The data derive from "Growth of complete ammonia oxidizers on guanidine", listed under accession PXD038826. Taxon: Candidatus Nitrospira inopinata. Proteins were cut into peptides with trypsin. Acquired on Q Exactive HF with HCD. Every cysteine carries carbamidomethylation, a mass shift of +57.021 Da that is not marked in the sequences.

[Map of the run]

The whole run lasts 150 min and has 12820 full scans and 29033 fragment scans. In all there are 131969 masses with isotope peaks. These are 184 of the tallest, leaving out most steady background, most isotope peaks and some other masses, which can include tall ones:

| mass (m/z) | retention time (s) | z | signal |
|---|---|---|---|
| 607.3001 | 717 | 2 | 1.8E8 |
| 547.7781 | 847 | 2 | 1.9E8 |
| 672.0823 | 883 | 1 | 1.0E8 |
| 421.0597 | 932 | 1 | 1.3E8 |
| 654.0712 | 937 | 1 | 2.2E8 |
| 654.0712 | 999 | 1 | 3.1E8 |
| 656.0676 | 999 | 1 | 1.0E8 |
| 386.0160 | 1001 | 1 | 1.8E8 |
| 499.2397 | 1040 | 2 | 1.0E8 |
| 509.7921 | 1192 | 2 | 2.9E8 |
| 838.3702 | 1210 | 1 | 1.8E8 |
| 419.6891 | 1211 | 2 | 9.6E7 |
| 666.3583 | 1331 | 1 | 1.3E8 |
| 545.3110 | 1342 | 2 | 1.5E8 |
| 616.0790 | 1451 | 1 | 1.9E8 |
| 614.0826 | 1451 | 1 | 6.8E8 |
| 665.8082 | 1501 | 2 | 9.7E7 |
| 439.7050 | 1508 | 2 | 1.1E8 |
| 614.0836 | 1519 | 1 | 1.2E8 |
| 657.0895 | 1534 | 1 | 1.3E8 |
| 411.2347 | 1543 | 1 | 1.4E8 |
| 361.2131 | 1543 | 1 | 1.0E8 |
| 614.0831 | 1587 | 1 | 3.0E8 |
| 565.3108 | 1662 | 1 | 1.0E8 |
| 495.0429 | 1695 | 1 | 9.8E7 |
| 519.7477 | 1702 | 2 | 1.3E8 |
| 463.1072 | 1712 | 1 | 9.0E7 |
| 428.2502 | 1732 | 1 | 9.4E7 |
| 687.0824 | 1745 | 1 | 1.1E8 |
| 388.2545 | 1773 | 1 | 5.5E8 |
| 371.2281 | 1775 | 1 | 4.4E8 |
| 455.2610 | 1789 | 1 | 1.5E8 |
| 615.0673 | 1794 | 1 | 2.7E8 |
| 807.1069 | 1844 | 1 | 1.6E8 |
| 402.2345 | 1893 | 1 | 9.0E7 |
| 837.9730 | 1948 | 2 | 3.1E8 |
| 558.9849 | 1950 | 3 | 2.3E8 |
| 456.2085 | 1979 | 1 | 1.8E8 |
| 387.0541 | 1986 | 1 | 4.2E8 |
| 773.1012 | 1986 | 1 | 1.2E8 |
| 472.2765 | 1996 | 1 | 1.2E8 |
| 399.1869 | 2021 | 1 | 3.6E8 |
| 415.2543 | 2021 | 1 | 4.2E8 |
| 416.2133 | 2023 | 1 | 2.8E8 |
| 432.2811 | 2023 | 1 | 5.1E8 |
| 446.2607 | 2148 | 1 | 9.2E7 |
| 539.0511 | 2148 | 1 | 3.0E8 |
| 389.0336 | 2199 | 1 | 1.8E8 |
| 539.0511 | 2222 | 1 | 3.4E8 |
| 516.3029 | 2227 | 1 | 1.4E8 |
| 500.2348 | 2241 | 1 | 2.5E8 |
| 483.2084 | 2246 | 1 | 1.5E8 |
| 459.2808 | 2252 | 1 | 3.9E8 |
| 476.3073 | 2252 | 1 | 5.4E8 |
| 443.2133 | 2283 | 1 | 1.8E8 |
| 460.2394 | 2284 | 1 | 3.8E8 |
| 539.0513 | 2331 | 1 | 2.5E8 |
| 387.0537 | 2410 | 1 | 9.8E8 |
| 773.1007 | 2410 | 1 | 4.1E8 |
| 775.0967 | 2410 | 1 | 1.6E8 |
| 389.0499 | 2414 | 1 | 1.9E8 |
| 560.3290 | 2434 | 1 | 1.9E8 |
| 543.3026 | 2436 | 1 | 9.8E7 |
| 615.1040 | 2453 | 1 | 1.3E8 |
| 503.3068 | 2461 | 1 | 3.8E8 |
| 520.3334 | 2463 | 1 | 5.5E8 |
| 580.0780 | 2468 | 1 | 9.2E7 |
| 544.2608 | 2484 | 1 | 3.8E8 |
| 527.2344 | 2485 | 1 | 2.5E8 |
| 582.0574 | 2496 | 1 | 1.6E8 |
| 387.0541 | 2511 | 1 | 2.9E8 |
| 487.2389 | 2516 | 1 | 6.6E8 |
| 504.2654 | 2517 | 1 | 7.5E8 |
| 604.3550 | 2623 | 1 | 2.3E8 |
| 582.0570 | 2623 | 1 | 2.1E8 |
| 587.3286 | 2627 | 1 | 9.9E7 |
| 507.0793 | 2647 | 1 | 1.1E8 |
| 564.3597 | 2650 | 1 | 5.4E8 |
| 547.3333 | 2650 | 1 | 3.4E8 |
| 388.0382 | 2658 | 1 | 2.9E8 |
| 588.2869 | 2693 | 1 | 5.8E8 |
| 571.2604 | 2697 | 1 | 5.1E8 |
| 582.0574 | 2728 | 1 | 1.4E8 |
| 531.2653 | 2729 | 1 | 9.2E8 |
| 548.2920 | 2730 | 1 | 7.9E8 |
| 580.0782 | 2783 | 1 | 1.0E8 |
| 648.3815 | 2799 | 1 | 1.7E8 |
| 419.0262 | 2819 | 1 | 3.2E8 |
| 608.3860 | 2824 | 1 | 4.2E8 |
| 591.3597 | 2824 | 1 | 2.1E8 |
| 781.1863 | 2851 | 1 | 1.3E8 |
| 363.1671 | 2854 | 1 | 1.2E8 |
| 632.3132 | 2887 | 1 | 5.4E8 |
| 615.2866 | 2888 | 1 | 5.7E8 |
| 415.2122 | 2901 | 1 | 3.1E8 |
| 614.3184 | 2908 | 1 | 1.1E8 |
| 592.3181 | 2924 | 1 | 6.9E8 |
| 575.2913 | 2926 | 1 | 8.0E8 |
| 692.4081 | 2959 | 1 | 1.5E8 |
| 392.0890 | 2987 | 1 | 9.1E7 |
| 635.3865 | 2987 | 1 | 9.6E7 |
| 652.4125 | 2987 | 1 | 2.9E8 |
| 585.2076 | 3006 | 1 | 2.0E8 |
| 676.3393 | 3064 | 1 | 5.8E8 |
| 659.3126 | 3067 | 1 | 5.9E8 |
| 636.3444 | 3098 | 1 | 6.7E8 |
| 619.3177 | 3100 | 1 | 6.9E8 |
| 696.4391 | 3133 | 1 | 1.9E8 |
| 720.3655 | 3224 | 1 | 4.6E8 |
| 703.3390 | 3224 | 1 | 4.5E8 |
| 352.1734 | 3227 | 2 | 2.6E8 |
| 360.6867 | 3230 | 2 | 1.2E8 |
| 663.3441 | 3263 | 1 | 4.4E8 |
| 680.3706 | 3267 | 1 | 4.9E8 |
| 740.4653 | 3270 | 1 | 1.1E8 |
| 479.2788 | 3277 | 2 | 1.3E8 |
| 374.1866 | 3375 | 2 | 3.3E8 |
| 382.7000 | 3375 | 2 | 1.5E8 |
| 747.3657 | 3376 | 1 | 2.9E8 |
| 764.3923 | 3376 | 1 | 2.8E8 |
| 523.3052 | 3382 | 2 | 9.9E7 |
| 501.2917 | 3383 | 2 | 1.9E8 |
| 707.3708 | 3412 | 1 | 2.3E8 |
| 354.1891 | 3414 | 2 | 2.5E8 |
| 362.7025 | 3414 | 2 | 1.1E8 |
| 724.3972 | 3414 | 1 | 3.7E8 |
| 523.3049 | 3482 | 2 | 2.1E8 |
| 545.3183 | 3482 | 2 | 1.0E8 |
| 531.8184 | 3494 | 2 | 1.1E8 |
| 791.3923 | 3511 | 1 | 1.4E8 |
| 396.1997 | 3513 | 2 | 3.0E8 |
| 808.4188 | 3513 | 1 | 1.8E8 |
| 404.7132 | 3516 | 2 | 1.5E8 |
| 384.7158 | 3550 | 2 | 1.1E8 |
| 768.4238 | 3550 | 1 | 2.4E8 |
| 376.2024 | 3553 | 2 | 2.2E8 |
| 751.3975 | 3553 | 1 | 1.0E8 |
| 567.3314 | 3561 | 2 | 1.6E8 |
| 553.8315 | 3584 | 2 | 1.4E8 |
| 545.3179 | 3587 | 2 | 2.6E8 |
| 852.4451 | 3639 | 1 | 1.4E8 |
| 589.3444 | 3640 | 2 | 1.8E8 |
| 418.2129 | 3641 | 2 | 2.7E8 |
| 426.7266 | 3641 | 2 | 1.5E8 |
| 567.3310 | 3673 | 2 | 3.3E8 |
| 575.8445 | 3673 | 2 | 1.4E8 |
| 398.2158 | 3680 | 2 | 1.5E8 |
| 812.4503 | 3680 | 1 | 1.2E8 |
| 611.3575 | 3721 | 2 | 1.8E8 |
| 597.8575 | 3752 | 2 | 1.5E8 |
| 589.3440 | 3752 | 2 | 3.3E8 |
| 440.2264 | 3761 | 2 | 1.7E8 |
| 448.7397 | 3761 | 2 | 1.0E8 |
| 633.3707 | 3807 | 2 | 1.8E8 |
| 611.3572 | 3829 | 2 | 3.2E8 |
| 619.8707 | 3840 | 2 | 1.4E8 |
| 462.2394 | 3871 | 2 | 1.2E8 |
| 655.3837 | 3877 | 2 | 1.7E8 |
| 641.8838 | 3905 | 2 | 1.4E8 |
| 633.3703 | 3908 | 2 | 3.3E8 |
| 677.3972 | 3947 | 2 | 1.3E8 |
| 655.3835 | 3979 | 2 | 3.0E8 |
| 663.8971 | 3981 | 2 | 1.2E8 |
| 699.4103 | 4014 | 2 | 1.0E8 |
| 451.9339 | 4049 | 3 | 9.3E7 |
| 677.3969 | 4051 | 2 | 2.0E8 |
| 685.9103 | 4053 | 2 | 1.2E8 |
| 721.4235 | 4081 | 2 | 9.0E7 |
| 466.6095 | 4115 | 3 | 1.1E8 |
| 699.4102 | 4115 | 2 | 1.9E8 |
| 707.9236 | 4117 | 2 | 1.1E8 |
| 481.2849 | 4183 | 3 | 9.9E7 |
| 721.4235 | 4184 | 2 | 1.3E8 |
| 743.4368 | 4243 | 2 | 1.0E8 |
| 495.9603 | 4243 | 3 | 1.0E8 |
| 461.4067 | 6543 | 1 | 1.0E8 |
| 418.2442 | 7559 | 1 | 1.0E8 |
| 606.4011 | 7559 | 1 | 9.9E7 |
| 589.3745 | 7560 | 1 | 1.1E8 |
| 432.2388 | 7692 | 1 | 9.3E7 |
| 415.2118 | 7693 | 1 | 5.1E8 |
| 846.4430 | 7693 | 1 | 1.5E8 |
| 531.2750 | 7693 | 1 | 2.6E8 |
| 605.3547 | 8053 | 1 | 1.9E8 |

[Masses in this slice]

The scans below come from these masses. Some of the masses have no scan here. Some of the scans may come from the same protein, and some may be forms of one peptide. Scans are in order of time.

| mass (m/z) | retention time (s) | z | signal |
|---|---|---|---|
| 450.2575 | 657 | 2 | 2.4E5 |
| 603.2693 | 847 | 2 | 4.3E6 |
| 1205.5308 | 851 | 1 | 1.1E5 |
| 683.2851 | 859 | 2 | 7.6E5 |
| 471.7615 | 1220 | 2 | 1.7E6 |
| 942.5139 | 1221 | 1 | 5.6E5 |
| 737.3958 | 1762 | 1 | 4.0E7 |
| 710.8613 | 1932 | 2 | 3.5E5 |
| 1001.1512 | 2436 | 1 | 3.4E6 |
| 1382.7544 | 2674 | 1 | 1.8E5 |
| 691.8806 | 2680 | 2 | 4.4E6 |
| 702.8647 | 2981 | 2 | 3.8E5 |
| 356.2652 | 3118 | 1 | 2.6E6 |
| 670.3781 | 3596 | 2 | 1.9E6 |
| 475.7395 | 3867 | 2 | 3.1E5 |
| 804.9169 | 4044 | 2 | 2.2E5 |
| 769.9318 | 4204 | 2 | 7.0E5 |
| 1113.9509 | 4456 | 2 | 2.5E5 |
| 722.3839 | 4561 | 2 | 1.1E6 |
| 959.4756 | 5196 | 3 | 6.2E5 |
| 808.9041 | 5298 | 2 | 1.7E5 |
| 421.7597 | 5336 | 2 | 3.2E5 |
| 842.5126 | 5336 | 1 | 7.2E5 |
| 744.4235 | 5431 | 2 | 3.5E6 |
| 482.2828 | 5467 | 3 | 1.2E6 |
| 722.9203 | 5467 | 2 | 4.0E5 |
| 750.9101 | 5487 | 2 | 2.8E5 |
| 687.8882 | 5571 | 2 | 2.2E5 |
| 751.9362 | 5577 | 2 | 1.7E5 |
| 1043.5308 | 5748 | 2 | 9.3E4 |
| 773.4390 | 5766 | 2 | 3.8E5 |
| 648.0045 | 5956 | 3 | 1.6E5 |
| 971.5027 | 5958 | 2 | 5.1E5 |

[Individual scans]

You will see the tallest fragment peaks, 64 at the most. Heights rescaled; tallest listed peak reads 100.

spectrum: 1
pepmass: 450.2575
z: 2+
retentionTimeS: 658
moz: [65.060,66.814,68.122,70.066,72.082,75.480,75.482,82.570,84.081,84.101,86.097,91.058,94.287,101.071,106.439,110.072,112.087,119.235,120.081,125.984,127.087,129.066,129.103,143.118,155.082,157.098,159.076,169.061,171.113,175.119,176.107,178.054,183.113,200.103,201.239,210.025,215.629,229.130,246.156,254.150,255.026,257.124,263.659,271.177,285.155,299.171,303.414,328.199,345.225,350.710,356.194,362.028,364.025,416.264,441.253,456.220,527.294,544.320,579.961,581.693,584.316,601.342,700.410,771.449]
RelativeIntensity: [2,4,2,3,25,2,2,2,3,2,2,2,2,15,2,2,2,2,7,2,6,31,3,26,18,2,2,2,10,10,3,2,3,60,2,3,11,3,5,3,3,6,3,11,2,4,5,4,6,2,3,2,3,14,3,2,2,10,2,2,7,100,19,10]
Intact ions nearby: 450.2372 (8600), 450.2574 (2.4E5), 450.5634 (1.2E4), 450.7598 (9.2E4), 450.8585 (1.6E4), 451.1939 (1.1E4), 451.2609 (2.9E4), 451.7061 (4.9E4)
Candidate sequences: {"GAAVGQAVAR": "99%"}
From: Arginine--tRNA ligase (argS, A0A0S4KY99, Candidatus Nitrospira)
Fragment matches: y1+ = 175.119, y2+ = 246.156, y3+ = 345.225, y4+ = 416.264, y5+ = 544.320, y6+ = 601.342, y7+ = 700.410, y7++ = 350.710, y8+ = 771.449, b2+ = 129.066, b3+ = 200.103, b4+ = 299.171, b5+ = 356.194, y2-NH3+ = 229.130, y3-NH3+ = 328.199, y5-NH3+ = 527.294, y6-NH3+ = 584.316, a2+ = 101.071, a4+ = 271.177, parent-H2O++ = 441.253, internal-VG-CO = 129.103, internal-AV-CO = 143.118, internal-VG = 157.098, internal-AV = 171.113, internal-GQA = 257.124, internal-VGQ = 285.155, immonium V = 72.082, immonium R-NH3 = 112.087

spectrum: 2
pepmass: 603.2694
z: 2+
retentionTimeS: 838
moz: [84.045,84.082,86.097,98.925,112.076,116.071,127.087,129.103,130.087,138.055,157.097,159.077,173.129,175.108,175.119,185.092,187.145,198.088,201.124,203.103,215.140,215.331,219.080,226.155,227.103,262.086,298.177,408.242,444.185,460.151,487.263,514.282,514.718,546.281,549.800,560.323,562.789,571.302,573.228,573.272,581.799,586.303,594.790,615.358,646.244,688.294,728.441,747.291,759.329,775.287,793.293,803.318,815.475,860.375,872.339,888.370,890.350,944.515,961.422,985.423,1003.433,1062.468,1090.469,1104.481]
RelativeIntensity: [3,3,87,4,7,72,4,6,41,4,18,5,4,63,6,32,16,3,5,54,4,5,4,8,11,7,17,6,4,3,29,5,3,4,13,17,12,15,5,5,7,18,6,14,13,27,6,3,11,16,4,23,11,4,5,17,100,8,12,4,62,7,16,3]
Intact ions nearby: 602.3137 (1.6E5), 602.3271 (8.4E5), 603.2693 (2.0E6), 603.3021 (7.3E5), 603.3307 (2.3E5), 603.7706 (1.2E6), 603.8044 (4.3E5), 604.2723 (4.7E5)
Candidate sequences: {"TTISDDRGDEP": "99%"}
From: ATP citrate lyase, alpha subunit (aclA, A0A0S4KLD0, Candidatus Nitrospira)
Fragment matches: y1+ = 116.071, y6+ = 688.294, y7+ = 803.318, y8+ = 890.350, y9+ = 1003.433, y10+ = 1104.481, b2+ = 203.103, b9+ = 961.422, b10+ = 1090.469, y2-H2O+ = 227.103, y8-H2O+ = 872.339, y9-H2O+ = 985.423, b2-H2O+ = 185.092, b3-H2O+ = 298.177, a2+ = 175.108, a10+ = 1062.468, internal-IS-CO = 173.129, internal-TI-CO = 187.145, internal-IS = 201.124, internal-TI = 215.140, internal-DDRG = 444.185, immonium E-H2O = 84.045, immonium L/I = 86.097

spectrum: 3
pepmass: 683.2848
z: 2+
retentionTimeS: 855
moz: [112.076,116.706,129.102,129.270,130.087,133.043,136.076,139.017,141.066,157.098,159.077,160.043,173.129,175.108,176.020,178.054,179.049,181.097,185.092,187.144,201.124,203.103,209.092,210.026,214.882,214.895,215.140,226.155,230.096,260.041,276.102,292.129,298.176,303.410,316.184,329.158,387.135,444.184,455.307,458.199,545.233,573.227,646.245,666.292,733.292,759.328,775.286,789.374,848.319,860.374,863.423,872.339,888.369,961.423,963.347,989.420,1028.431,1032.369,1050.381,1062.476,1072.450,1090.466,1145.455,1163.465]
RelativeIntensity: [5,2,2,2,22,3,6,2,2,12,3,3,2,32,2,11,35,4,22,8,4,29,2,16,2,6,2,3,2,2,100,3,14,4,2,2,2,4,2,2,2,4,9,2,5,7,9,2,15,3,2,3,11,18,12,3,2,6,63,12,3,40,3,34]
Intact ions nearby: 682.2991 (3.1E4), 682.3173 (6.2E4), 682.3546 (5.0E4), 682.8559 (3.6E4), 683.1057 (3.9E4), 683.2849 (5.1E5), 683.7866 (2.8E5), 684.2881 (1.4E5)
Relative to scan 2, the neutral mass is about 160.03 Da heavier. The peaks in common include that scan's b2+, b9+ and b10+. Shifted by that mass: scan 2's y1+ to 276.102 (y2+ here), y6+ to 848.319 (y7+ here), y7+ to 963.347 (y8+ here), y8+ to 1050.381 (y9+ here), y9+ to 1163.465 (y10+ here).
Candidate sequences: {"TTISDDRGDEPC": "99%"}
From: ATP citrate lyase, alpha subunit (aclA, A0A0S4KLD0, Candidatus Nitrospira)
Fragment matches: y1+ = 179.049, y2+ = 276.102, y6+ = 733.292, y7+ = 848.319, y8+ = 963.347, y9+ = 1050.381, y10+ = 1163.465, b2+ = 203.103, b3+ = 316.184, b7+ = 789.374, b9+ = 961.423, b10+ = 1090.466, y3-H2O+ = 387.135, y9-H2O+ = 1032.369, y10-H2O+ = 1145.455, y10-H2O++ = 573.227, b2-H2O+ = 185.092, b3-H2O+ = 298.176, b10-H2O+ = 1072.450, a2+ = 175.108, a10+ = 1062.476, internal-IS-CO = 173.129, internal-TI-CO = 187.144, internal-IS = 201.124, internal-TI = 215.140, internal-DRG = 329.158, internal-DDRG = 444.184, internal-RGDE = 458.199, immonium C(cam) = 133.043

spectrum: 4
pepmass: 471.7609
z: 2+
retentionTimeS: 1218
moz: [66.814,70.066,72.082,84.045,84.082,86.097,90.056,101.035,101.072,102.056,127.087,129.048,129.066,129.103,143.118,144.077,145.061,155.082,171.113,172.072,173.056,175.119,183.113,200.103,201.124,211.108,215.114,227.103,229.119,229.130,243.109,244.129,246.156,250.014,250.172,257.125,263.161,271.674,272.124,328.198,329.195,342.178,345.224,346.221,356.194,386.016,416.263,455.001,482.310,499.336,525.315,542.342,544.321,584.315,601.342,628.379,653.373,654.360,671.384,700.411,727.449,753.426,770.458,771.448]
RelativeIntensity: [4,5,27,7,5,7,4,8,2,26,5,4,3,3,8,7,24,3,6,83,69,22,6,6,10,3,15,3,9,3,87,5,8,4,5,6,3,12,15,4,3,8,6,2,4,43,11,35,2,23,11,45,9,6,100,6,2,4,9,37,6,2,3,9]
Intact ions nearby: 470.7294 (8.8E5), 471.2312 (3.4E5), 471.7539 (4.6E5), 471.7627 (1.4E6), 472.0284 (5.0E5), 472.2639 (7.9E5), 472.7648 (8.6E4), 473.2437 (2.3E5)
Relative to scan 1, the neutral mass is about 43.01 Da heavier. The peaks in common include scan 1's y1+, y2+, y3+, y4+, y5+, y6+, y7+ and y8+. Moved by the same mass: scan 1's b2+ to 172.072, b3+ to 243.109, b4+ to 342.178.
Candidate sequences: {"(carb)-GAAVGQAVAR": "85%"}
From: Arginine--tRNA ligase (argS, A0A0S4KY99, Candidatus Nitrospira)
Fragment matches: y1+ = 175.119, y2+ = 246.156, y3+ = 345.224, y4+ = 416.263, y5+ = 544.321, y6+ = 601.342, y7+ = 700.411, y8+ = 771.448, b1+ = 101.035, b2+ = 172.072, b3+ = 243.109, b4+ = 342.178, y2-NH3+ = 229.130, y3-NH3+ = 328.198, y6-NH3+ = 584.315, a2+ = 144.077, a3+ = 215.114, internal-AV-CO = 143.118, internal-AV = 171.113, internal-QA = 200.103, internal-GQA = 257.125, internal-AVGQ = 356.194, immonium V = 72.082, immonium Q-NH3 = 84.045, immonium Q = 101.072

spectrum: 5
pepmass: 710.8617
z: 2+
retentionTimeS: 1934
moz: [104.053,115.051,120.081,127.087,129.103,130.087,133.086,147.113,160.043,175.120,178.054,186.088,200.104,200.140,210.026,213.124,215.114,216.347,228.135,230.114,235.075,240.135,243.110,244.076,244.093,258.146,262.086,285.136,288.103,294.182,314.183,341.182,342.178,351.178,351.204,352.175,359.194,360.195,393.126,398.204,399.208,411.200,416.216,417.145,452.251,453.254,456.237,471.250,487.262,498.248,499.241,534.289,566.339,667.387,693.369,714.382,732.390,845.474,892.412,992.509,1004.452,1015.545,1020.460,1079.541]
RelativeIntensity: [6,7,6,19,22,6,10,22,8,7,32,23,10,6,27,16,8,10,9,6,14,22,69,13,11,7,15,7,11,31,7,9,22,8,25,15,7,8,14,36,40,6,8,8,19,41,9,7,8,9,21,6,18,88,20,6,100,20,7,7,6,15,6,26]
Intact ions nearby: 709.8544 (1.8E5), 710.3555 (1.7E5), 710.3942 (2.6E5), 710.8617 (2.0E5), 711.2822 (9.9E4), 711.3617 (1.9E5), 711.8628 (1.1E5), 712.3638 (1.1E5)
Candidate sequences: {"(carb)-AAGVSM(ox)IPTSTGAAK": "85%"}
From: Glyceraldehyde-3-phosphate dehydrogenase (gapA, A0A0S4KUP2, Candidatus Nitrospira)
Fragment matches: y1+ = 147.113, y6+ = 534.289, y8+ = 732.390, y9+ = 845.474, y10+ = 992.509, y11+ = 1079.541, b1+ = 115.051, b2+ = 186.088, b3+ = 243.110, b4+ = 342.178, y1-H2O+ = 129.103, y1-NH3+ = 130.087, y2-H2O+ = 200.140, y8-H2O+ = 714.382, y11-CH4SO+ = 1015.545, b5-H2O+ = 411.200, a3+ = 215.114, a4+ = 314.183, internal-GAA = 200.104, internal-AGV = 228.135, internal-TGA = 230.114, immonium M = 104.053

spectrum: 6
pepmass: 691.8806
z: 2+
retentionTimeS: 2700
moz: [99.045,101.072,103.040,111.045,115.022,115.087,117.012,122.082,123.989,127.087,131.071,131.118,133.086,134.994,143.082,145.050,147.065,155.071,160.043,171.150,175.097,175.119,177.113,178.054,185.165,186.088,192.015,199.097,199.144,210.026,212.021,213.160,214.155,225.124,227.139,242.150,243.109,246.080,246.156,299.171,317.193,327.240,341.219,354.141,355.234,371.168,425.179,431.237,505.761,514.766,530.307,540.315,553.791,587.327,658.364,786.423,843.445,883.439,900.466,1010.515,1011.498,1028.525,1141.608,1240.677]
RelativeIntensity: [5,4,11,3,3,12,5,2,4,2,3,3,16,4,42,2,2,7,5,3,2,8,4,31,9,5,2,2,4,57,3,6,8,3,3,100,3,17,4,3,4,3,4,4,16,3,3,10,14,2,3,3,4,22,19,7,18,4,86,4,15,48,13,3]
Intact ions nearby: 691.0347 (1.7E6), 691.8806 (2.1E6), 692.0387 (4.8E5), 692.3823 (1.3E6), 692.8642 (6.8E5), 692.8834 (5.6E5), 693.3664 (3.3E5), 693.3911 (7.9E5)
Candidate sequences: {"(carb)-VVIQGGQAGVNAAR": "85%"}
From: ATP citrate lyase, alpha subunit (aclA, A0A0S4KLD0, Candidatus Nitrospira)
Fragment matches: y1+ = 175.119, y2+ = 246.156, y3+ = 317.193, y4+ = 431.237, y5+ = 530.307, y6+ = 587.327, y7+ = 658.364, y8+ = 786.423, y9+ = 843.445, y10+ = 900.466, y11+ = 1028.525, y11++ = 514.766, y12+ = 1141.608, y13+ = 1240.677, b1+ = 143.082, b2+ = 242.150, b3+ = 355.234, b5+ = 540.315, y10-NH3+ = 883.439, y11-NH3+ = 1011.498, a1+ = 115.087, a2+ = 214.155, a3+ = 327.240, internal-VI-CO = 185.165, internal-QG = 186.088, internal-VI = 213.160, internal-QGG = 243.109, internal-IQG = 299.171, internal-VIQ = 341.219, internal-QGGQ = 371.168, immonium Q = 101.072

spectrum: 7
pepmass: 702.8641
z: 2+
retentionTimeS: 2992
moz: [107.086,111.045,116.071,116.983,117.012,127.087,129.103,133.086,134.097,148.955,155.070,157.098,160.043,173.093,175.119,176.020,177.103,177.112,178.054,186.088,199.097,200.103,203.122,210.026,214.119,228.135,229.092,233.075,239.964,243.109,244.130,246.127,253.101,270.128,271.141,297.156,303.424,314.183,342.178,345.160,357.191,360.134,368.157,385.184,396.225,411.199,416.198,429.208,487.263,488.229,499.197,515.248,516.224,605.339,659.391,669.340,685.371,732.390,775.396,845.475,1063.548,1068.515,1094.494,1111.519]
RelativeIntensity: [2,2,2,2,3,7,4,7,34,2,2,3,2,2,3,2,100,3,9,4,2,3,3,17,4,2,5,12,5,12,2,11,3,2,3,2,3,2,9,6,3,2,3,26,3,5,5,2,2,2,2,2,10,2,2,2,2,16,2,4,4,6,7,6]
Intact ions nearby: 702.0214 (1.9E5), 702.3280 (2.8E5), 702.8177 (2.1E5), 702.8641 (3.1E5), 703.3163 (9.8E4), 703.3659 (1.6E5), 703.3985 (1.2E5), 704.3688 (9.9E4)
Candidate sequences: {"(carb)-AAGVSMIPTSTGAAK": "40%"}
From: Glyceraldehyde-3-phosphate dehydrogenase (gapA, A0A0S4KUP2, Candidatus Nitrospira), if the peptide is right
Fragment matches: y8+ = 732.390, y9+ = 845.475, y11+ = 1063.548, b2+ = 186.088, b3+ = 243.109, b4+ = 342.178, b5+ = 429.208, y1-H2O+ = 129.103, b5-H2O+ = 411.199, a4+ = 314.183

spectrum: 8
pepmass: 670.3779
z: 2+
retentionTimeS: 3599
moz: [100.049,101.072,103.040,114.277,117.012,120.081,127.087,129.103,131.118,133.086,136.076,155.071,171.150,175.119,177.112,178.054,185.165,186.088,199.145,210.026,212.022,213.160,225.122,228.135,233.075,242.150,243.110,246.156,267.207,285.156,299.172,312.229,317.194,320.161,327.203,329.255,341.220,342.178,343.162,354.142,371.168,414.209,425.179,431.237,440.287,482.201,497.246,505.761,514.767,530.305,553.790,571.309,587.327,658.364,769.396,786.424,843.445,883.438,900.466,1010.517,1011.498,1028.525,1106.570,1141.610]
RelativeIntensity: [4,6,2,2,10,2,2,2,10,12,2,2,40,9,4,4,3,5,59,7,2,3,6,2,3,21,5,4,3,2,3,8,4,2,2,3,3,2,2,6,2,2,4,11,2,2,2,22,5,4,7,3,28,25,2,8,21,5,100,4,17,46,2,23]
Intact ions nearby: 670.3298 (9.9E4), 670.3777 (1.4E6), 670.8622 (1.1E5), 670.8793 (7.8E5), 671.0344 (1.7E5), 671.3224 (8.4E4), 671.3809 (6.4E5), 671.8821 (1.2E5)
Against scan 6, the neutral mass is about 43.01 Da lighter. Recurring here: scan 6's y6+, y7+, y8+, y9+, y10+, y11+, y11++ and y12+. Shifted by that mass: that scan's b2+ to 199.145, b3+ to 312.229.
Candidate sequences: {"VVIQGGQAGVNAAR": "99%"}
From: ATP citrate lyase, alpha subunit (aclA, A0A0S4KLD0, Candidatus Nitrospira)
Fragment matches: y1+ = 175.119, y2+ = 246.156, y3+ = 317.194, y4+ = 431.237, y5+ = 530.305, y6+ = 587.327, y7+ = 658.364, y8+ = 786.424, y9+ = 843.445, y10+ = 900.466, y11+ = 1028.525, y11++ = 514.767, y12+ = 1141.610, y12++ = 571.309, b2+ = 199.145, b3+ = 312.229, b4+ = 440.287, y4-NH3+ = 414.209, y8-NH3+ = 769.396, y10-NH3+ = 883.438, y11-NH3+ = 1011.498, a2+ = 171.150, internal-VI-CO = 185.165, internal-QG = 186.088, internal-VI = 213.160, internal-AGV = 228.135, internal-IQ = 242.150, internal-QGG = 243.110, internal-VNA = 285.156, internal-IQG = 299.172, internal-VIQ = 341.220, internal-AGVN = 342.178, internal-QGGQ = 371.168, immonium Q = 101.072

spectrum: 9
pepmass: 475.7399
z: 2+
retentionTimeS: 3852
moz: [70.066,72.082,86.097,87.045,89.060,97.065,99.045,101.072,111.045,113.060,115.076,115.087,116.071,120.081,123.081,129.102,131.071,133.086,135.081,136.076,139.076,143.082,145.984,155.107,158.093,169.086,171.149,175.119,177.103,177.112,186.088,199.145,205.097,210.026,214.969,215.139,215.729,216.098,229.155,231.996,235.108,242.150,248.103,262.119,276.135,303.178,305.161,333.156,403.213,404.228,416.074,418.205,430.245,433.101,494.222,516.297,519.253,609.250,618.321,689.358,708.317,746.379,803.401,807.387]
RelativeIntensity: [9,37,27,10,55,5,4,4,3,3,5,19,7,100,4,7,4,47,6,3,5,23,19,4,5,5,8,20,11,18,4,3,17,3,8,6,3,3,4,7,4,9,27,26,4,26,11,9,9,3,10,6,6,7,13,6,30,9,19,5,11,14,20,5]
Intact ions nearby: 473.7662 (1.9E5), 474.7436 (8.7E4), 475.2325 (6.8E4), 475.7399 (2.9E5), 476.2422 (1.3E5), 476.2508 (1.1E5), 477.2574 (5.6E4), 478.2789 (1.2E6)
Candidate sequences: {"FGGAVTDAGR": "99%"}
From: ATP citrate lyase, alpha subunit (aclA, A0A0S4KLD0, Candidatus Nitrospira)
Fragment matches: y1+ = 175.119, y3+ = 303.178, y4+ = 418.205, y5+ = 519.253, y6+ = 618.321, y7+ = 689.358, y8+ = 746.379, y9+ = 803.401, b2+ = 205.097, b3+ = 262.119, b4+ = 333.156, y1-NH3+ = 158.093, a2+ = 177.103, a4+ = 305.161, internal-GGA = 186.088, immonium V = 72.082, immonium F = 120.081

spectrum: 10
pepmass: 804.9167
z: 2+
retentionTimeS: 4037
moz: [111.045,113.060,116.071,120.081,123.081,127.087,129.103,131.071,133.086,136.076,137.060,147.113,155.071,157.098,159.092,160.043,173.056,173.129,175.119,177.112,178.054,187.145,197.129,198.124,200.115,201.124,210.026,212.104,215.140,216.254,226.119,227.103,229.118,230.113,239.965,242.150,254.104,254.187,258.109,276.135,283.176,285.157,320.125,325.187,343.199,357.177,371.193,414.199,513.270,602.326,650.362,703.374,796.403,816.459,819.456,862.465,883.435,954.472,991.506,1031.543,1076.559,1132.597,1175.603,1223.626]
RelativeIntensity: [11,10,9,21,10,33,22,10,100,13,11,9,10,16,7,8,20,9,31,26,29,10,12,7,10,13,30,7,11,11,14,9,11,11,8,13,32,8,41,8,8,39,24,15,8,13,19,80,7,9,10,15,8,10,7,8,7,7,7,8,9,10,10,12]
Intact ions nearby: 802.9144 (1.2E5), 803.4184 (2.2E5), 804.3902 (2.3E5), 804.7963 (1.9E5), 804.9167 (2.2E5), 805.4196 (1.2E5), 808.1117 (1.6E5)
Candidate sequences: {"LTQFQESTGK(carb)DLAK": "35%"}
From: Carboxy-terminal-processing protease (ctpA, A0A0S4L0D6, Candidatus Nitrospira), if the peptide is right
Fragment matches: y1+ = 147.113, y8+ = 862.465, y9+ = 991.506, b2+ = 215.140, b3+ = 343.199, y1-H2O+ = 129.103, y2-NH3+ = 201.124, b2-H2O+ = 197.129, b3-H2O+ = 325.187, a2+ = 187.145, parent-NH3++ = 796.403, immonium F = 120.081

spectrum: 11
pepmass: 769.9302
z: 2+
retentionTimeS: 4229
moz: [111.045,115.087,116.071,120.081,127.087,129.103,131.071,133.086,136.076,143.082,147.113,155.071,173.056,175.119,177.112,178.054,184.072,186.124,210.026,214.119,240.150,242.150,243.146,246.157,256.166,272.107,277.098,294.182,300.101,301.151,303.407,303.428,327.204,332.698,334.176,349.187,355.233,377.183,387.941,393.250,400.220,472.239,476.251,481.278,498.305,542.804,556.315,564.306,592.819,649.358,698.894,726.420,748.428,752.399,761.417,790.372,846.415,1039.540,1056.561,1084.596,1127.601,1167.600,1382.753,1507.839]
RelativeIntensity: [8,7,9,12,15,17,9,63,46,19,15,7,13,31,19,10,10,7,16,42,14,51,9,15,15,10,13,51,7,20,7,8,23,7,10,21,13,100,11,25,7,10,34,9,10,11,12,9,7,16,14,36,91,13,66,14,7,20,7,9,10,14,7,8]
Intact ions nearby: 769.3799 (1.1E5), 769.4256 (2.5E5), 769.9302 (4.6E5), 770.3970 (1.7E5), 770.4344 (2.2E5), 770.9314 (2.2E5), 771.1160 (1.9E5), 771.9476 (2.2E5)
Candidate sequences: {"(carb)-VVIQGGQAGVNAARR": "40%"}
From: ATP citrate lyase, alpha subunit (aclA, A0A0S4KLD0, Candidatus Nitrospira), if the peptide is right
Fragment matches: y1+ = 175.119, y11+ = 1056.561, y12++ = 592.819, y13++ = 649.358, y14++ = 698.894, b1+ = 143.082, b2+ = 242.150, b3+ = 355.233, y11-NH3+ = 1039.540, y12-NH3+ = 1167.600, a1+ = 115.087, parent-NH3++ = 761.417

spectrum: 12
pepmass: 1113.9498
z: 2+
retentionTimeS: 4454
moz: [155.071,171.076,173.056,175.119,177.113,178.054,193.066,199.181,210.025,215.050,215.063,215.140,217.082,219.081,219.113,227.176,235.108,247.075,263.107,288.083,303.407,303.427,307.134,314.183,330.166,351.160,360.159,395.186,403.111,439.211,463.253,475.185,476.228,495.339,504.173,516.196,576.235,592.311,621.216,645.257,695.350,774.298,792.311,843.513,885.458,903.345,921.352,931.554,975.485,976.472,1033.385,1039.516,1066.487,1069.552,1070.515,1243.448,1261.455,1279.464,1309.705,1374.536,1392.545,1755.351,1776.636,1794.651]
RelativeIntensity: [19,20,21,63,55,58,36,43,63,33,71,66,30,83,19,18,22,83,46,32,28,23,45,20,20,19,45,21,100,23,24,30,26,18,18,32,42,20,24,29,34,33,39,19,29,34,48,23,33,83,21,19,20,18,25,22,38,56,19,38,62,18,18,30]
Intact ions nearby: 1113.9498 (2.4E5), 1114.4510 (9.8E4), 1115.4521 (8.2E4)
Candidate sequences: {"DMLDTSEEGGDEIGDDDFAVP": "99%"}
From: Cytochrome c domain-containing protein (NITINOP_1599, A0A0S4KTV6, Candidatus Nitrospira)
Fragment matches: y2+ = 215.140, b2+ = 247.075, b3+ = 360.159, b4+ = 475.185, b5+ = 576.235, b7+ = 792.311, b8+ = 921.352, b12+ = 1279.464, b13+ = 1392.545, b17+ = 1794.651, b6-H2O+ = 645.257, b7-H2O+ = 774.298, b8-H2O+ = 903.345, b12-H2O+ = 1261.455, b13-H2O+ = 1374.536, b17-H2O+ = 1776.636, a2+ = 219.081, internal-GDD = 288.083, internal-LDT = 330.166, internal-GDDD = 403.111

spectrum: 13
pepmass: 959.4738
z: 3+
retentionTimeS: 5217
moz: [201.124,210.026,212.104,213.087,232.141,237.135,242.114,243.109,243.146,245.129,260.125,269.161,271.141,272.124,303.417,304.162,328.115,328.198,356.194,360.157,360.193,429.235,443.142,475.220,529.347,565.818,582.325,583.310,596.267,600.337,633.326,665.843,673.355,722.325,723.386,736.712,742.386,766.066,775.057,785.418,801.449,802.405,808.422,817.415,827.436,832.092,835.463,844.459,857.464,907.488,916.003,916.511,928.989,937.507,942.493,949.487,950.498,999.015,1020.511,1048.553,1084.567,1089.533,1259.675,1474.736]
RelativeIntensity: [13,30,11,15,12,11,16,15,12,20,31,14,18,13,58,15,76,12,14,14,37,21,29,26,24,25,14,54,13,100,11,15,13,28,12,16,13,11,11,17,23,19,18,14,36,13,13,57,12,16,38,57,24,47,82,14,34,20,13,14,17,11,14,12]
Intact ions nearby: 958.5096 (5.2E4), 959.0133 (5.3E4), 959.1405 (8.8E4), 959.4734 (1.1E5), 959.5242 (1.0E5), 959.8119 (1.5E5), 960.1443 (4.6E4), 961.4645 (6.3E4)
Candidate sequences: unknown

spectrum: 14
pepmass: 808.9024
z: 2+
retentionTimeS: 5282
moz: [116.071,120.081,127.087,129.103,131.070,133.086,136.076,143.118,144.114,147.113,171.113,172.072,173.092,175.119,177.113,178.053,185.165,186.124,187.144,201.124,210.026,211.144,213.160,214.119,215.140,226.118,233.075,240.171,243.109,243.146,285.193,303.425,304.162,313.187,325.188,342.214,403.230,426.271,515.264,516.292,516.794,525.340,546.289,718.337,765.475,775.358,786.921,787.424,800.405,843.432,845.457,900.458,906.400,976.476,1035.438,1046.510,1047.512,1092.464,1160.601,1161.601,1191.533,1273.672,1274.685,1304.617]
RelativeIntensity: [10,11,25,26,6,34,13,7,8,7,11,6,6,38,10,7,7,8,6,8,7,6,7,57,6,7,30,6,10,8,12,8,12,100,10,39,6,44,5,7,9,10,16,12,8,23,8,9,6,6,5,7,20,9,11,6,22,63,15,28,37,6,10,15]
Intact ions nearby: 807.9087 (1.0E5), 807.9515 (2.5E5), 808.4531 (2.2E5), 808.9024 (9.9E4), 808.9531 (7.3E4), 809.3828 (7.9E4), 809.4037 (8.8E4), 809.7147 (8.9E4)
Candidate sequences: {"(carb)-AVVIVGEMGGDLEER": "90%"}
From: ATP citrate lyase, alpha subunit (aclA, A0A0S4KLD0, Candidatus Nitrospira)
Fragment matches: y1+ = 175.119, y2+ = 304.162, y4+ = 546.289, y6+ = 718.337, y7+ = 775.358, y8+ = 906.400, y9+ = 1035.438, y10+ = 1092.464, y11+ = 1191.533, y12+ = 1304.617, b2+ = 214.119, b3+ = 313.187, b4+ = 426.271, b5+ = 525.340, a2+ = 186.124, a3+ = 285.193, internal-VI-CO = 185.165, internal-VI = 213.160

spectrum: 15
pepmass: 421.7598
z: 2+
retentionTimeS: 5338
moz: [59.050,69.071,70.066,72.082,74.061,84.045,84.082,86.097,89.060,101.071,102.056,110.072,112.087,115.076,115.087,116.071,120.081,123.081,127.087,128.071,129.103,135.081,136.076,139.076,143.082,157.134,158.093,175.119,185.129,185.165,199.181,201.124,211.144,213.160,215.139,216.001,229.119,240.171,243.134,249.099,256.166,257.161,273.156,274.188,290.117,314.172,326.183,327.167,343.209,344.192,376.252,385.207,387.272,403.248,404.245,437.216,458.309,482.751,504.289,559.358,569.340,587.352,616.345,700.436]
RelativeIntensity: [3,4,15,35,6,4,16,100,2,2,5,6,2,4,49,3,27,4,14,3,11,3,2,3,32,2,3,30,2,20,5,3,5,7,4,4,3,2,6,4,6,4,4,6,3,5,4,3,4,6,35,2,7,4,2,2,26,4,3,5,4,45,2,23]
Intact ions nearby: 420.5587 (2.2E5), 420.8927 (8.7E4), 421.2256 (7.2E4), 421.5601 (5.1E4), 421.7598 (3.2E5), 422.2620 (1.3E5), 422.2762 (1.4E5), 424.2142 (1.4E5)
Candidate sequences: {"(carb)-VIEAIVR": "90%"}
From: Nitrogen assimilation regulatory protein for GlnL, GlnE, and AmtB (glnK, A0A0S4KSL5, Candidatus Nitrospira)
Fragment matches: y1+ = 175.119, y2+ = 274.188, y3+ = 387.272, y4+ = 458.309, y5+ = 587.352, y6+ = 700.436, b1+ = 143.082, b2+ = 256.166, b3+ = 385.207, y1-NH3+ = 158.093, y2-NH3+ = 257.161, a1+ = 115.087, internal-AI-CO = 157.134, internal-AI = 185.129, internal-IV-CO = 185.165, internal-IV = 213.160, internal-IE-CO = 215.139, internal-IE = 243.134, internal-IEA = 314.172, immonium V = 72.082, immonium E-H2O = 84.045, immonium L/I = 86.097, immonium E = 102.056, immonium R-NH3 = 112.087

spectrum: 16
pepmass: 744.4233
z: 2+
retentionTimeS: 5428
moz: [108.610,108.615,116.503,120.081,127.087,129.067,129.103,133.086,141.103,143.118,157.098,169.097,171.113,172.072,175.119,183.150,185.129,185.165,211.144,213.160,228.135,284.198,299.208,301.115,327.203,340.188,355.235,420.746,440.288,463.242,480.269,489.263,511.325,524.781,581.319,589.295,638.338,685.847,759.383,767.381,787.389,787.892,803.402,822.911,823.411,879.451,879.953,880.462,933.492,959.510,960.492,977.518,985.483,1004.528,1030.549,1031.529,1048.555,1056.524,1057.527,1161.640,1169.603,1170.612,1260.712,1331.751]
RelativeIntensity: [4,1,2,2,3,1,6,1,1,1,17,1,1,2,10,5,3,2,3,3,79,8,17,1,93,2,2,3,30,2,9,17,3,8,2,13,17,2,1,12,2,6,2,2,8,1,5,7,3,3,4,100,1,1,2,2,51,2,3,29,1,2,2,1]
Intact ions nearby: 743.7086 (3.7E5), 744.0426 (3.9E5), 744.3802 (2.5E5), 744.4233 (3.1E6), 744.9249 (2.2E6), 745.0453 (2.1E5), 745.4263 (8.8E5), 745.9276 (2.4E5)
Candidate sequences: {"(carb)-LAVIAPIEGTPAHR": "90%"}
From: Carboxy-terminal-processing protease (ctpA, A0A0S4L0D6, Candidatus Nitrospira)
Fragment matches: y1+ = 175.119, y4+ = 480.269, y5+ = 581.319, y6+ = 638.338, y7+ = 767.381, y8+ = 880.462, y9+ = 977.518, y9++ = 489.263, y10+ = 1048.555, y10++ = 524.781, y11+ = 1161.640, y12+ = 1260.712, y13+ = 1331.751, b1+ = 157.098, b2+ = 228.135, b3+ = 327.203, b4+ = 440.288, b5+ = 511.325, y4-NH3+ = 463.242, y9-H2O+ = 959.510, y9-NH3+ = 960.492, y10-H2O+ = 1030.549, y10-NH3+ = 1031.529, a1+ = 129.103, a3+ = 299.208, internal-AP-CO = 141.103, internal-AV-CO = 143.118, internal-AP = 169.097, internal-AV = 171.113, internal-PI-CO = 183.150, internal-IA = 185.129, internal-VI-CO = 185.165, internal-PI = 211.144, internal-VI = 213.160, internal-AVI = 284.198, internal-PIE = 340.188, internal-AVIA = 355.235

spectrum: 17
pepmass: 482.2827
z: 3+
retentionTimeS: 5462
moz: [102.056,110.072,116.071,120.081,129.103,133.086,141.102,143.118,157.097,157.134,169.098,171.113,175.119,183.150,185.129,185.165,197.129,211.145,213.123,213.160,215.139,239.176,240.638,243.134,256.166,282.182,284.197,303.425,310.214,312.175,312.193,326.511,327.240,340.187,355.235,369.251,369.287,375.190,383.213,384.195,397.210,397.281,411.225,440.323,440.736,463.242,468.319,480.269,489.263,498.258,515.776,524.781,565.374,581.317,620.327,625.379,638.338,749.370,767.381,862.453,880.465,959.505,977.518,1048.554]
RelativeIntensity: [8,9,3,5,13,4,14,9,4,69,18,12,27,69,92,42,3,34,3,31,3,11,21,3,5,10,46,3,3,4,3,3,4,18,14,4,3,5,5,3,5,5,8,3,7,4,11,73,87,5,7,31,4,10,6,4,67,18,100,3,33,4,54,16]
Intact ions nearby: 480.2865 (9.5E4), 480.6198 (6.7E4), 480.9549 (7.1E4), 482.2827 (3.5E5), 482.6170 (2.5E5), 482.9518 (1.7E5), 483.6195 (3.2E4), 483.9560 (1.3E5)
Relative to scan 16, this peptide measures about 43.01 Da lighter. The peaks in common include that scan's y5+, y6+, y7+, y8+, y9+, y9++, y10+ and y10++. Shifted by that mass: scan 16's b2+ to 185.129, b3+ to 284.197, b4+ to 397.281, b5+ to 468.319.
Candidate sequences: {"LAVIAPIEGTPAHR": "99%"}
From: Carboxy-terminal-processing protease (ctpA, A0A0S4L0D6, Candidatus Nitrospira)
Fragment matches: y1+ = 175.119, y2+ = 312.175, y3+ = 383.213, y4+ = 480.269, y4++ = 240.638, y5+ = 581.317, y6+ = 638.338, y7+ = 767.381, y7++ = 384.195, y8+ = 880.465, y8++ = 440.736, y9+ = 977.518, y9++ = 489.263, y10+ = 1048.554, y10++ = 524.781, b2+ = 185.129, b3+ = 284.197, b4+ = 397.281, b5+ = 468.319, b6+ = 565.374, y4-NH3+ = 463.242, y6-H2O+ = 620.327, y7-H2O+ = 749.370, y7-H2O++ = 375.190, y8-H2O+ = 862.453, y9-H2O+ = 959.505, y10-H2O++ = 515.776, a2+ = 157.134, a4+ = 369.287, a5+ = 440.323, internal-AP-CO = 141.102, internal-AV-CO = 143.118, internal-AP = 169.098, internal-AV = 171.113, internal-PI-CO = 183.150, internal-VI-CO = 185.165, internal-PI = 211.145, internal-VI = 213.160, internal-IE-CO = 215.139, internal-IE = 243.134, internal-IAP = 282.182, internal-PIE = 340.187, internal-AVIA = 355.235, internal-PIEG = 397.210, internal-APIE = 411.225, internal-PIEGT = 498.258, immonium E = 102.056, immonium H = 110.072

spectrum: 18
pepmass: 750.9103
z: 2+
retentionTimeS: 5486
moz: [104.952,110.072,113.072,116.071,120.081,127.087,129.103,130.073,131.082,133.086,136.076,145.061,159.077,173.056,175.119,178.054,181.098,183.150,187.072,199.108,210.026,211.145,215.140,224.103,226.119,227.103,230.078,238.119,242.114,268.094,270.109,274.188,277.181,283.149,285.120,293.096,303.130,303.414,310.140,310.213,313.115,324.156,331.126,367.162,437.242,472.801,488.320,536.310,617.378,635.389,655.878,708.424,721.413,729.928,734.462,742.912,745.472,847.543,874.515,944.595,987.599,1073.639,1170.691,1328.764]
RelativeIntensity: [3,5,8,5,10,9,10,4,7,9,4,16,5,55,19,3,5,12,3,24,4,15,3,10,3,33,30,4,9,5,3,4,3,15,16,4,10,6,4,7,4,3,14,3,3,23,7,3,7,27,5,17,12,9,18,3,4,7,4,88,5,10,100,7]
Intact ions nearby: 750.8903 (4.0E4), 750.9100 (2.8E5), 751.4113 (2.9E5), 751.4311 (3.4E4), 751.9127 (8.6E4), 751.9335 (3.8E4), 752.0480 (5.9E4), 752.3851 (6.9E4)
Candidate sequences: {"(carb)-EGTPEPLVFTLVR": "90%"}
From: Carboxy-terminal-processing protease (ctpA, A0A0S4L0D6, Candidatus Nitrospira)
Fragment matches: y1+ = 175.119, y2+ = 274.188, y4+ = 488.320, y5+ = 635.389, y6+ = 734.462, y7+ = 847.543, y8+ = 944.595, y8++ = 472.801, y9+ = 1073.639, y10+ = 1170.691, y12+ = 1328.764, b1+ = 173.056, b2+ = 230.078, b3+ = 331.126, y5-H2O+ = 617.378, y12-H2O++ = 655.878, b3-H2O+ = 313.115, a1+ = 145.061, a3+ = 303.130, internal-GT-CO = 131.082, internal-GT = 159.077, internal-TP-H2O = 181.098, internal-PL-CO = 183.150, internal-TP = 199.108, internal-PL = 211.145, internal-TL = 215.140, internal-PE = 227.103, internal-PLV = 310.213, internal-PEP = 324.156, internal-PEPL = 437.242, internal-PEPLV = 536.310, immonium F = 120.081

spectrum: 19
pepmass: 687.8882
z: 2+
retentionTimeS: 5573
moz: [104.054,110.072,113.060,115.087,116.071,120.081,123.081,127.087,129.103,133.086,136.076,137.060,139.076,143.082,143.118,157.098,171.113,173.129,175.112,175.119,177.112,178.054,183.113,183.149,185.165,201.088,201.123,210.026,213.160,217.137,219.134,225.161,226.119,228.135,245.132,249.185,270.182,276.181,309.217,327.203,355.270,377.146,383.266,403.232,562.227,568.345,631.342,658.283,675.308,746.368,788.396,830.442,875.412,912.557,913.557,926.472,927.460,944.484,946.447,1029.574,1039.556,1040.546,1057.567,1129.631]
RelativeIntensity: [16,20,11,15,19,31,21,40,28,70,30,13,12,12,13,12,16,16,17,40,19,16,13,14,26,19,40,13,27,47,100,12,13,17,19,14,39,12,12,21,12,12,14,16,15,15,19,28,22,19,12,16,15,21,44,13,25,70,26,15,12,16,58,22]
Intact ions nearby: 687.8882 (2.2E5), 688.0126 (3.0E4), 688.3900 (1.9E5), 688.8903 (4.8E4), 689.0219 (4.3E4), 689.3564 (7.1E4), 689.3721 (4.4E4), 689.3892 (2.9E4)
Candidate sequences: {"LGVIGGAFDNLVLS": "99%"}
From: ATP citrate lyase, alpha subunit (aclA, A0A0S4KLD0, Candidatus Nitrospira)
Fragment matches: y2+ = 219.134, b2+ = 171.113, b3+ = 270.182, b4+ = 383.266, b7+ = 568.345, b9+ = 830.442, b10+ = 944.484, b11+ = 1057.567, y2-H2O+ = 201.123, b10-H2O+ = 926.472, b10-NH3+ = 927.460, b11-H2O+ = 1039.556, b11-NH3+ = 1040.546, a2+ = 143.118, a4+ = 355.270, a11+ = 1029.574, internal-IGG = 228.135, internal-NLV = 327.203, internal-FDN = 377.146, immonium F = 120.081

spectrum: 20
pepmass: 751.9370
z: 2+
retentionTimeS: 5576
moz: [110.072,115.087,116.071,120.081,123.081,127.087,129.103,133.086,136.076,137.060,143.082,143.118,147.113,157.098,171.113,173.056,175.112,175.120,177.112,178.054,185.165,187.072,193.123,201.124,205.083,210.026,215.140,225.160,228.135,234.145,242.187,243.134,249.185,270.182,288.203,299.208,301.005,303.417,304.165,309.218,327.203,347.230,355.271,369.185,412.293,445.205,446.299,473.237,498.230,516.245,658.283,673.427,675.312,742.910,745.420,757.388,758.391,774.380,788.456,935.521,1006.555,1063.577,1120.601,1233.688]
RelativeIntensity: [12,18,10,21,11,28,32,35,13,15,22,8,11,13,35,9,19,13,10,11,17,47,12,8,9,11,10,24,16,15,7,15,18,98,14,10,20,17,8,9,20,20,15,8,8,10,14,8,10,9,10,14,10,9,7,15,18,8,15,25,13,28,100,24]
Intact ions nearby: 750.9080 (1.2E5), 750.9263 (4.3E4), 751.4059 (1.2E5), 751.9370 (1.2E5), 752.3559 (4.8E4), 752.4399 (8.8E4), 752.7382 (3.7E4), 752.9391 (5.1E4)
Relative to scan 19, the neutral mass is about 128.10 Da heavier. Recurring here: that scan's b2+ and b3+. Moved by the same mass: that scan's y2+ to 347.230 (y3+ here).
Candidate sequences: {"LGVIGGAFDNLVLSK": "99%"}
From: ATP citrate lyase, alpha subunit (aclA, A0A0S4KLD0, Candidatus Nitrospira)
Fragment matches: y1+ = 147.113, y2+ = 234.145, y3+ = 347.230, y4+ = 446.299, y6+ = 673.427, y7+ = 788.456, y8+ = 935.521, y9+ = 1006.555, y10+ = 1063.577, y11+ = 1120.601, y12+ = 1233.688, b2+ = 171.113, b3+ = 270.182, y1-H2O+ = 129.103, a2+ = 143.118, a3+ = 242.187, internal-IGG = 228.135, internal-NLV = 327.203, immonium F = 120.081

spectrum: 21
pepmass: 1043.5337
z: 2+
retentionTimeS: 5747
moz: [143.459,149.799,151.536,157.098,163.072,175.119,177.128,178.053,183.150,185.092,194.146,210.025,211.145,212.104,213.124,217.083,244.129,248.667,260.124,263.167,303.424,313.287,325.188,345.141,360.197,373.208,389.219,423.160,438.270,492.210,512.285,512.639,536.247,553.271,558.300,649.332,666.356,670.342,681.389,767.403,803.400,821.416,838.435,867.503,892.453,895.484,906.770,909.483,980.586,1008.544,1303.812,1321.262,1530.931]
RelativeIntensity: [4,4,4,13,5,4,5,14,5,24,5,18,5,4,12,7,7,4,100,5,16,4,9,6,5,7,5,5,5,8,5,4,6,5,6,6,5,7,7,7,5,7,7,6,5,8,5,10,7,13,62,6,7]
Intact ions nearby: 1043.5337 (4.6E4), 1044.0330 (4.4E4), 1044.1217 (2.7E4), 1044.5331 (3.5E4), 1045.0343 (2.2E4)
Candidate sequences: {"NNPGGLLTAAVDVSEQFLPSG": "90%"}
From: Carboxy-terminal-processing protease (ctpA, A0A0S4L0D6, Candidatus Nitrospira)
Fragment matches: y2+ = 163.072, y3+ = 260.124, y4+ = 373.208, b6+ = 553.271, b7+ = 666.356, b8+ = 767.403, b9+ = 838.435, b10+ = 909.483, b11+ = 1008.544, b5-NH3+ = 423.160, b6-NH3+ = 536.247, b7-NH3+ = 649.332, b9-NH3+ = 821.416, b10-NH3+ = 892.453, internal-PGG = 212.104, internal-TAA = 244.129, internal-PGGL = 325.188, internal-SEQ = 345.141, internal-QFL = 389.219, internal-PGGLL = 438.270, internal-SEQF = 492.210

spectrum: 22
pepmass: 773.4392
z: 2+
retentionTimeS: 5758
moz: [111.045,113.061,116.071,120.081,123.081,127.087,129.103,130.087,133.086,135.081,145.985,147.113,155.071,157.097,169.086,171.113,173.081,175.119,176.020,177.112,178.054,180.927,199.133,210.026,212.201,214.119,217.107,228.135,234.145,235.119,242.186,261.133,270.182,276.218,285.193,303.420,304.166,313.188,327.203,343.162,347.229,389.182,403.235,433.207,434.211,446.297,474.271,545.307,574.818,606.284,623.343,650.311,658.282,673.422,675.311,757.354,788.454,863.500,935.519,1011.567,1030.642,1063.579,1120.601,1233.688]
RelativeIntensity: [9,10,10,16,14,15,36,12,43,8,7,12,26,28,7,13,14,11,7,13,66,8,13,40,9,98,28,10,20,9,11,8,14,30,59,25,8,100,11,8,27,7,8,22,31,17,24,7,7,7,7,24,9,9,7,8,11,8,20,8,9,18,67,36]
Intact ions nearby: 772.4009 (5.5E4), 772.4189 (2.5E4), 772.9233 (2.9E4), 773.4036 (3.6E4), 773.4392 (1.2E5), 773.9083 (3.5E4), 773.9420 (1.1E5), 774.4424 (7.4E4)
Against scan 20, the neutral mass is about 43.00 Da heavier. The peaks in common include scan 20's y3+, y4+, y6+, y7+, y8+, y10+, y11+ and y12+. Shifted by that mass: scan 20's b2+ to 214.119, b3+ to 313.188.
Candidate sequences: {"(carb)-LGVIGGAFDNLVLSK": "90%"}
From: ATP citrate lyase, alpha subunit (aclA, A0A0S4KLD0, Candidatus Nitrospira)
Fragment matches: y1+ = 147.113, y2+ = 234.145, y3+ = 347.229, y4+ = 446.297, y6+ = 673.422, y7+ = 788.454, y8+ = 935.519, y10+ = 1063.579, y11+ = 1120.601, y12+ = 1233.688, b1+ = 157.097, b2+ = 214.119, b3+ = 313.188, y1-NH3+ = 130.087, a1+ = 129.103, a3+ = 285.193, internal-IG = 171.113, internal-NL = 228.135, internal-GVI = 270.182, internal-NLV = 327.203, internal-DNL = 343.162, immonium F = 120.081

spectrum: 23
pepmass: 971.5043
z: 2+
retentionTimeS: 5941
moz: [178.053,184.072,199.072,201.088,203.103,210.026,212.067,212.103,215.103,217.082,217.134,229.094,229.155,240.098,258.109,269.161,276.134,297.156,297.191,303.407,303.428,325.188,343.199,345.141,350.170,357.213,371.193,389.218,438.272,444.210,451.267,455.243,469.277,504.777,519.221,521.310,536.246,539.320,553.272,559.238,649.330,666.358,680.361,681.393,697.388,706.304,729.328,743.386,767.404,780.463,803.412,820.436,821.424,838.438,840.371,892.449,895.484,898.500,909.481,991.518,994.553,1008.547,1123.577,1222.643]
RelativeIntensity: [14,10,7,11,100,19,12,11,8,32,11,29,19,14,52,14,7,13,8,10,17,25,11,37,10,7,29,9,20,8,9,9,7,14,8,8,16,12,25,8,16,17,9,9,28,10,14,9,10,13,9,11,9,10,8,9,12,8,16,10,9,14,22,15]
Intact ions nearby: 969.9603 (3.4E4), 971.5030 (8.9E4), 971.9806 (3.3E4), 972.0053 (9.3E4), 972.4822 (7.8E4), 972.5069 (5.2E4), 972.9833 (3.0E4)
Against scan 21, the neutral mass is about 144.06 Da lighter. Recurring here: that scan's b6+, b7+, b8+, b9+, b10+ and b11+. Shifted by that mass: that scan's y4+ to 229.155 (y2+ here).
Candidate sequences: {"NNPGGLLTAAVDVSEQFLP": "99%"}
From: Carboxy-terminal-processing protease (ctpA, A0A0S4L0D6, Candidatus Nitrospira)
Fragment matches: y2+ = 229.155, b2+ = 229.094, b6+ = 553.272, b7+ = 666.358, b8+ = 767.404, b9+ = 838.438, b10+ = 909.481, b11+ = 1008.547, b12+ = 1123.577, b13+ = 1222.643, b2-NH3+ = 212.067, b6-NH3+ = 536.246, b7-NH3+ = 649.330, b9-H2O+ = 820.436, b9-NH3+ = 821.424, b10-NH3+ = 892.449, b11-NH3+ = 991.518, internal-PGG = 212.103, internal-PGGL = 325.188, internal-TAAV = 343.199, internal-SEQ = 345.141, internal-LTAA = 357.213, internal-QFL = 389.218, internal-PGGLL = 438.272, internal-VSEQ = 444.210, internal-PGGLLT = 539.320

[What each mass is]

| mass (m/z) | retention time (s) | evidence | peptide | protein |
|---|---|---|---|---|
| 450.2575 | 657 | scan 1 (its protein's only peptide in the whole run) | GAAVGQAVAR | argS (rests on one peptide) |
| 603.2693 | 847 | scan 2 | TTISDDRGDEP | aclA |
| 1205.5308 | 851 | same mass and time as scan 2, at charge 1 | TTISDDRGDEP | aclA |
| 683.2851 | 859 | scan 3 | TTISDDRGDEPC | aclA |
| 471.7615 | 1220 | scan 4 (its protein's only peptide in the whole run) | (carb)-GAAVGQAVAR | argS (rests on one peptide) |
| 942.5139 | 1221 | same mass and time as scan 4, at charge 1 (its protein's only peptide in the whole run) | (carb)-GAAVGQAVAR | argS (rests on one peptide) |
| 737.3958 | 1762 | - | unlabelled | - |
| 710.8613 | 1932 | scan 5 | (carb)-AAGVSM(ox)IPTSTGAAK | gapA |
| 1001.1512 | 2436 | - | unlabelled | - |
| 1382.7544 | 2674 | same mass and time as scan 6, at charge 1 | (carb)-VVIQGGQAGVNAAR | aclA |
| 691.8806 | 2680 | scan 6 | (carb)-VVIQGGQAGVNAAR | aclA |
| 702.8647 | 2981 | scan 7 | (carb)-AAGVSMIPTSTGAAK (only a guess) | gapA, if the peptide is right |
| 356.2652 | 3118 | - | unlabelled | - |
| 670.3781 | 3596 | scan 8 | VVIQGGQAGVNAAR | aclA |
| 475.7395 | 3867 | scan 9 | FGGAVTDAGR | aclA |
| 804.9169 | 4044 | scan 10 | LTQFQESTGK(carb)DLAK (only a guess) | ctpA, if the peptide is right |
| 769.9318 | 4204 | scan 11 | (carb)-VVIQGGQAGVNAARR (only a guess) | aclA, if the peptide is right |
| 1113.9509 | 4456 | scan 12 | DMLDTSEEGGDEIGDDDFAVP | Cytochrome c domain-containing protein (A0A0S4KTV6) |
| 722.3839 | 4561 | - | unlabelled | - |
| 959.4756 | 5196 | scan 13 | unlabelled | - |
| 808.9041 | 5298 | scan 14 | (carb)-AVVIVGEMGGDLEER | aclA |
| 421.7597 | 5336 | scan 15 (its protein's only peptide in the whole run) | (carb)-VIEAIVR | glnK (rests on one peptide) |
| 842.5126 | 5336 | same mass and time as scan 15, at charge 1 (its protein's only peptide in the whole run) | (carb)-VIEAIVR | glnK (rests on one peptide) |
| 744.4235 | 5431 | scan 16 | (carb)-LAVIAPIEGTPAHR | ctpA |
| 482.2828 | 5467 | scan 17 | LAVIAPIEGTPAHR | ctpA |
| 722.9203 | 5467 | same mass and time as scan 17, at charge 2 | LAVIAPIEGTPAHR | ctpA |
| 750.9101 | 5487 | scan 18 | (carb)-EGTPEPLVFTLVR | ctpA |
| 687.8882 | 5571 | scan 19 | LGVIGGAFDNLVLS | aclA |
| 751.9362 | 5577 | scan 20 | LGVIGGAFDNLVLSK | aclA |
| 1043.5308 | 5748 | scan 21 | NNPGGLLTAAVDVSEQFLPSG | ctpA |
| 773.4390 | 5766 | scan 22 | (carb)-LGVIGGAFDNLVLSK | aclA |
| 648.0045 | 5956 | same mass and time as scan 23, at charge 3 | NNPGGLLTAAVDVSEQFLP | ctpA |
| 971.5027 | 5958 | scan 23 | NNPGGLLTAAVDVSEQFLP | ctpA |

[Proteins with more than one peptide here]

- Scans 2, 3, 6, 8, 9, 14, 19, 20 and 22: 7 peptides of ATP citrate lyase, alpha subunit (aclA, A0A0S4KLD0, Candidatus Nitrospira). These scans cover residues 11-24, 149-163, 225-239, 357-368 and 450-459 of its 606 residues. Scan 11 may belong here too.
- Scans 16, 17, 18, 21 and 23: 4 peptides of Carboxy-terminal-processing protease (ctpA, A0A0S4L0D6, Candidatus Nitrospira). These scans cover residues 116-129, 173-185 and 239-259 of its 458 residues. Scan 10 may belong here too.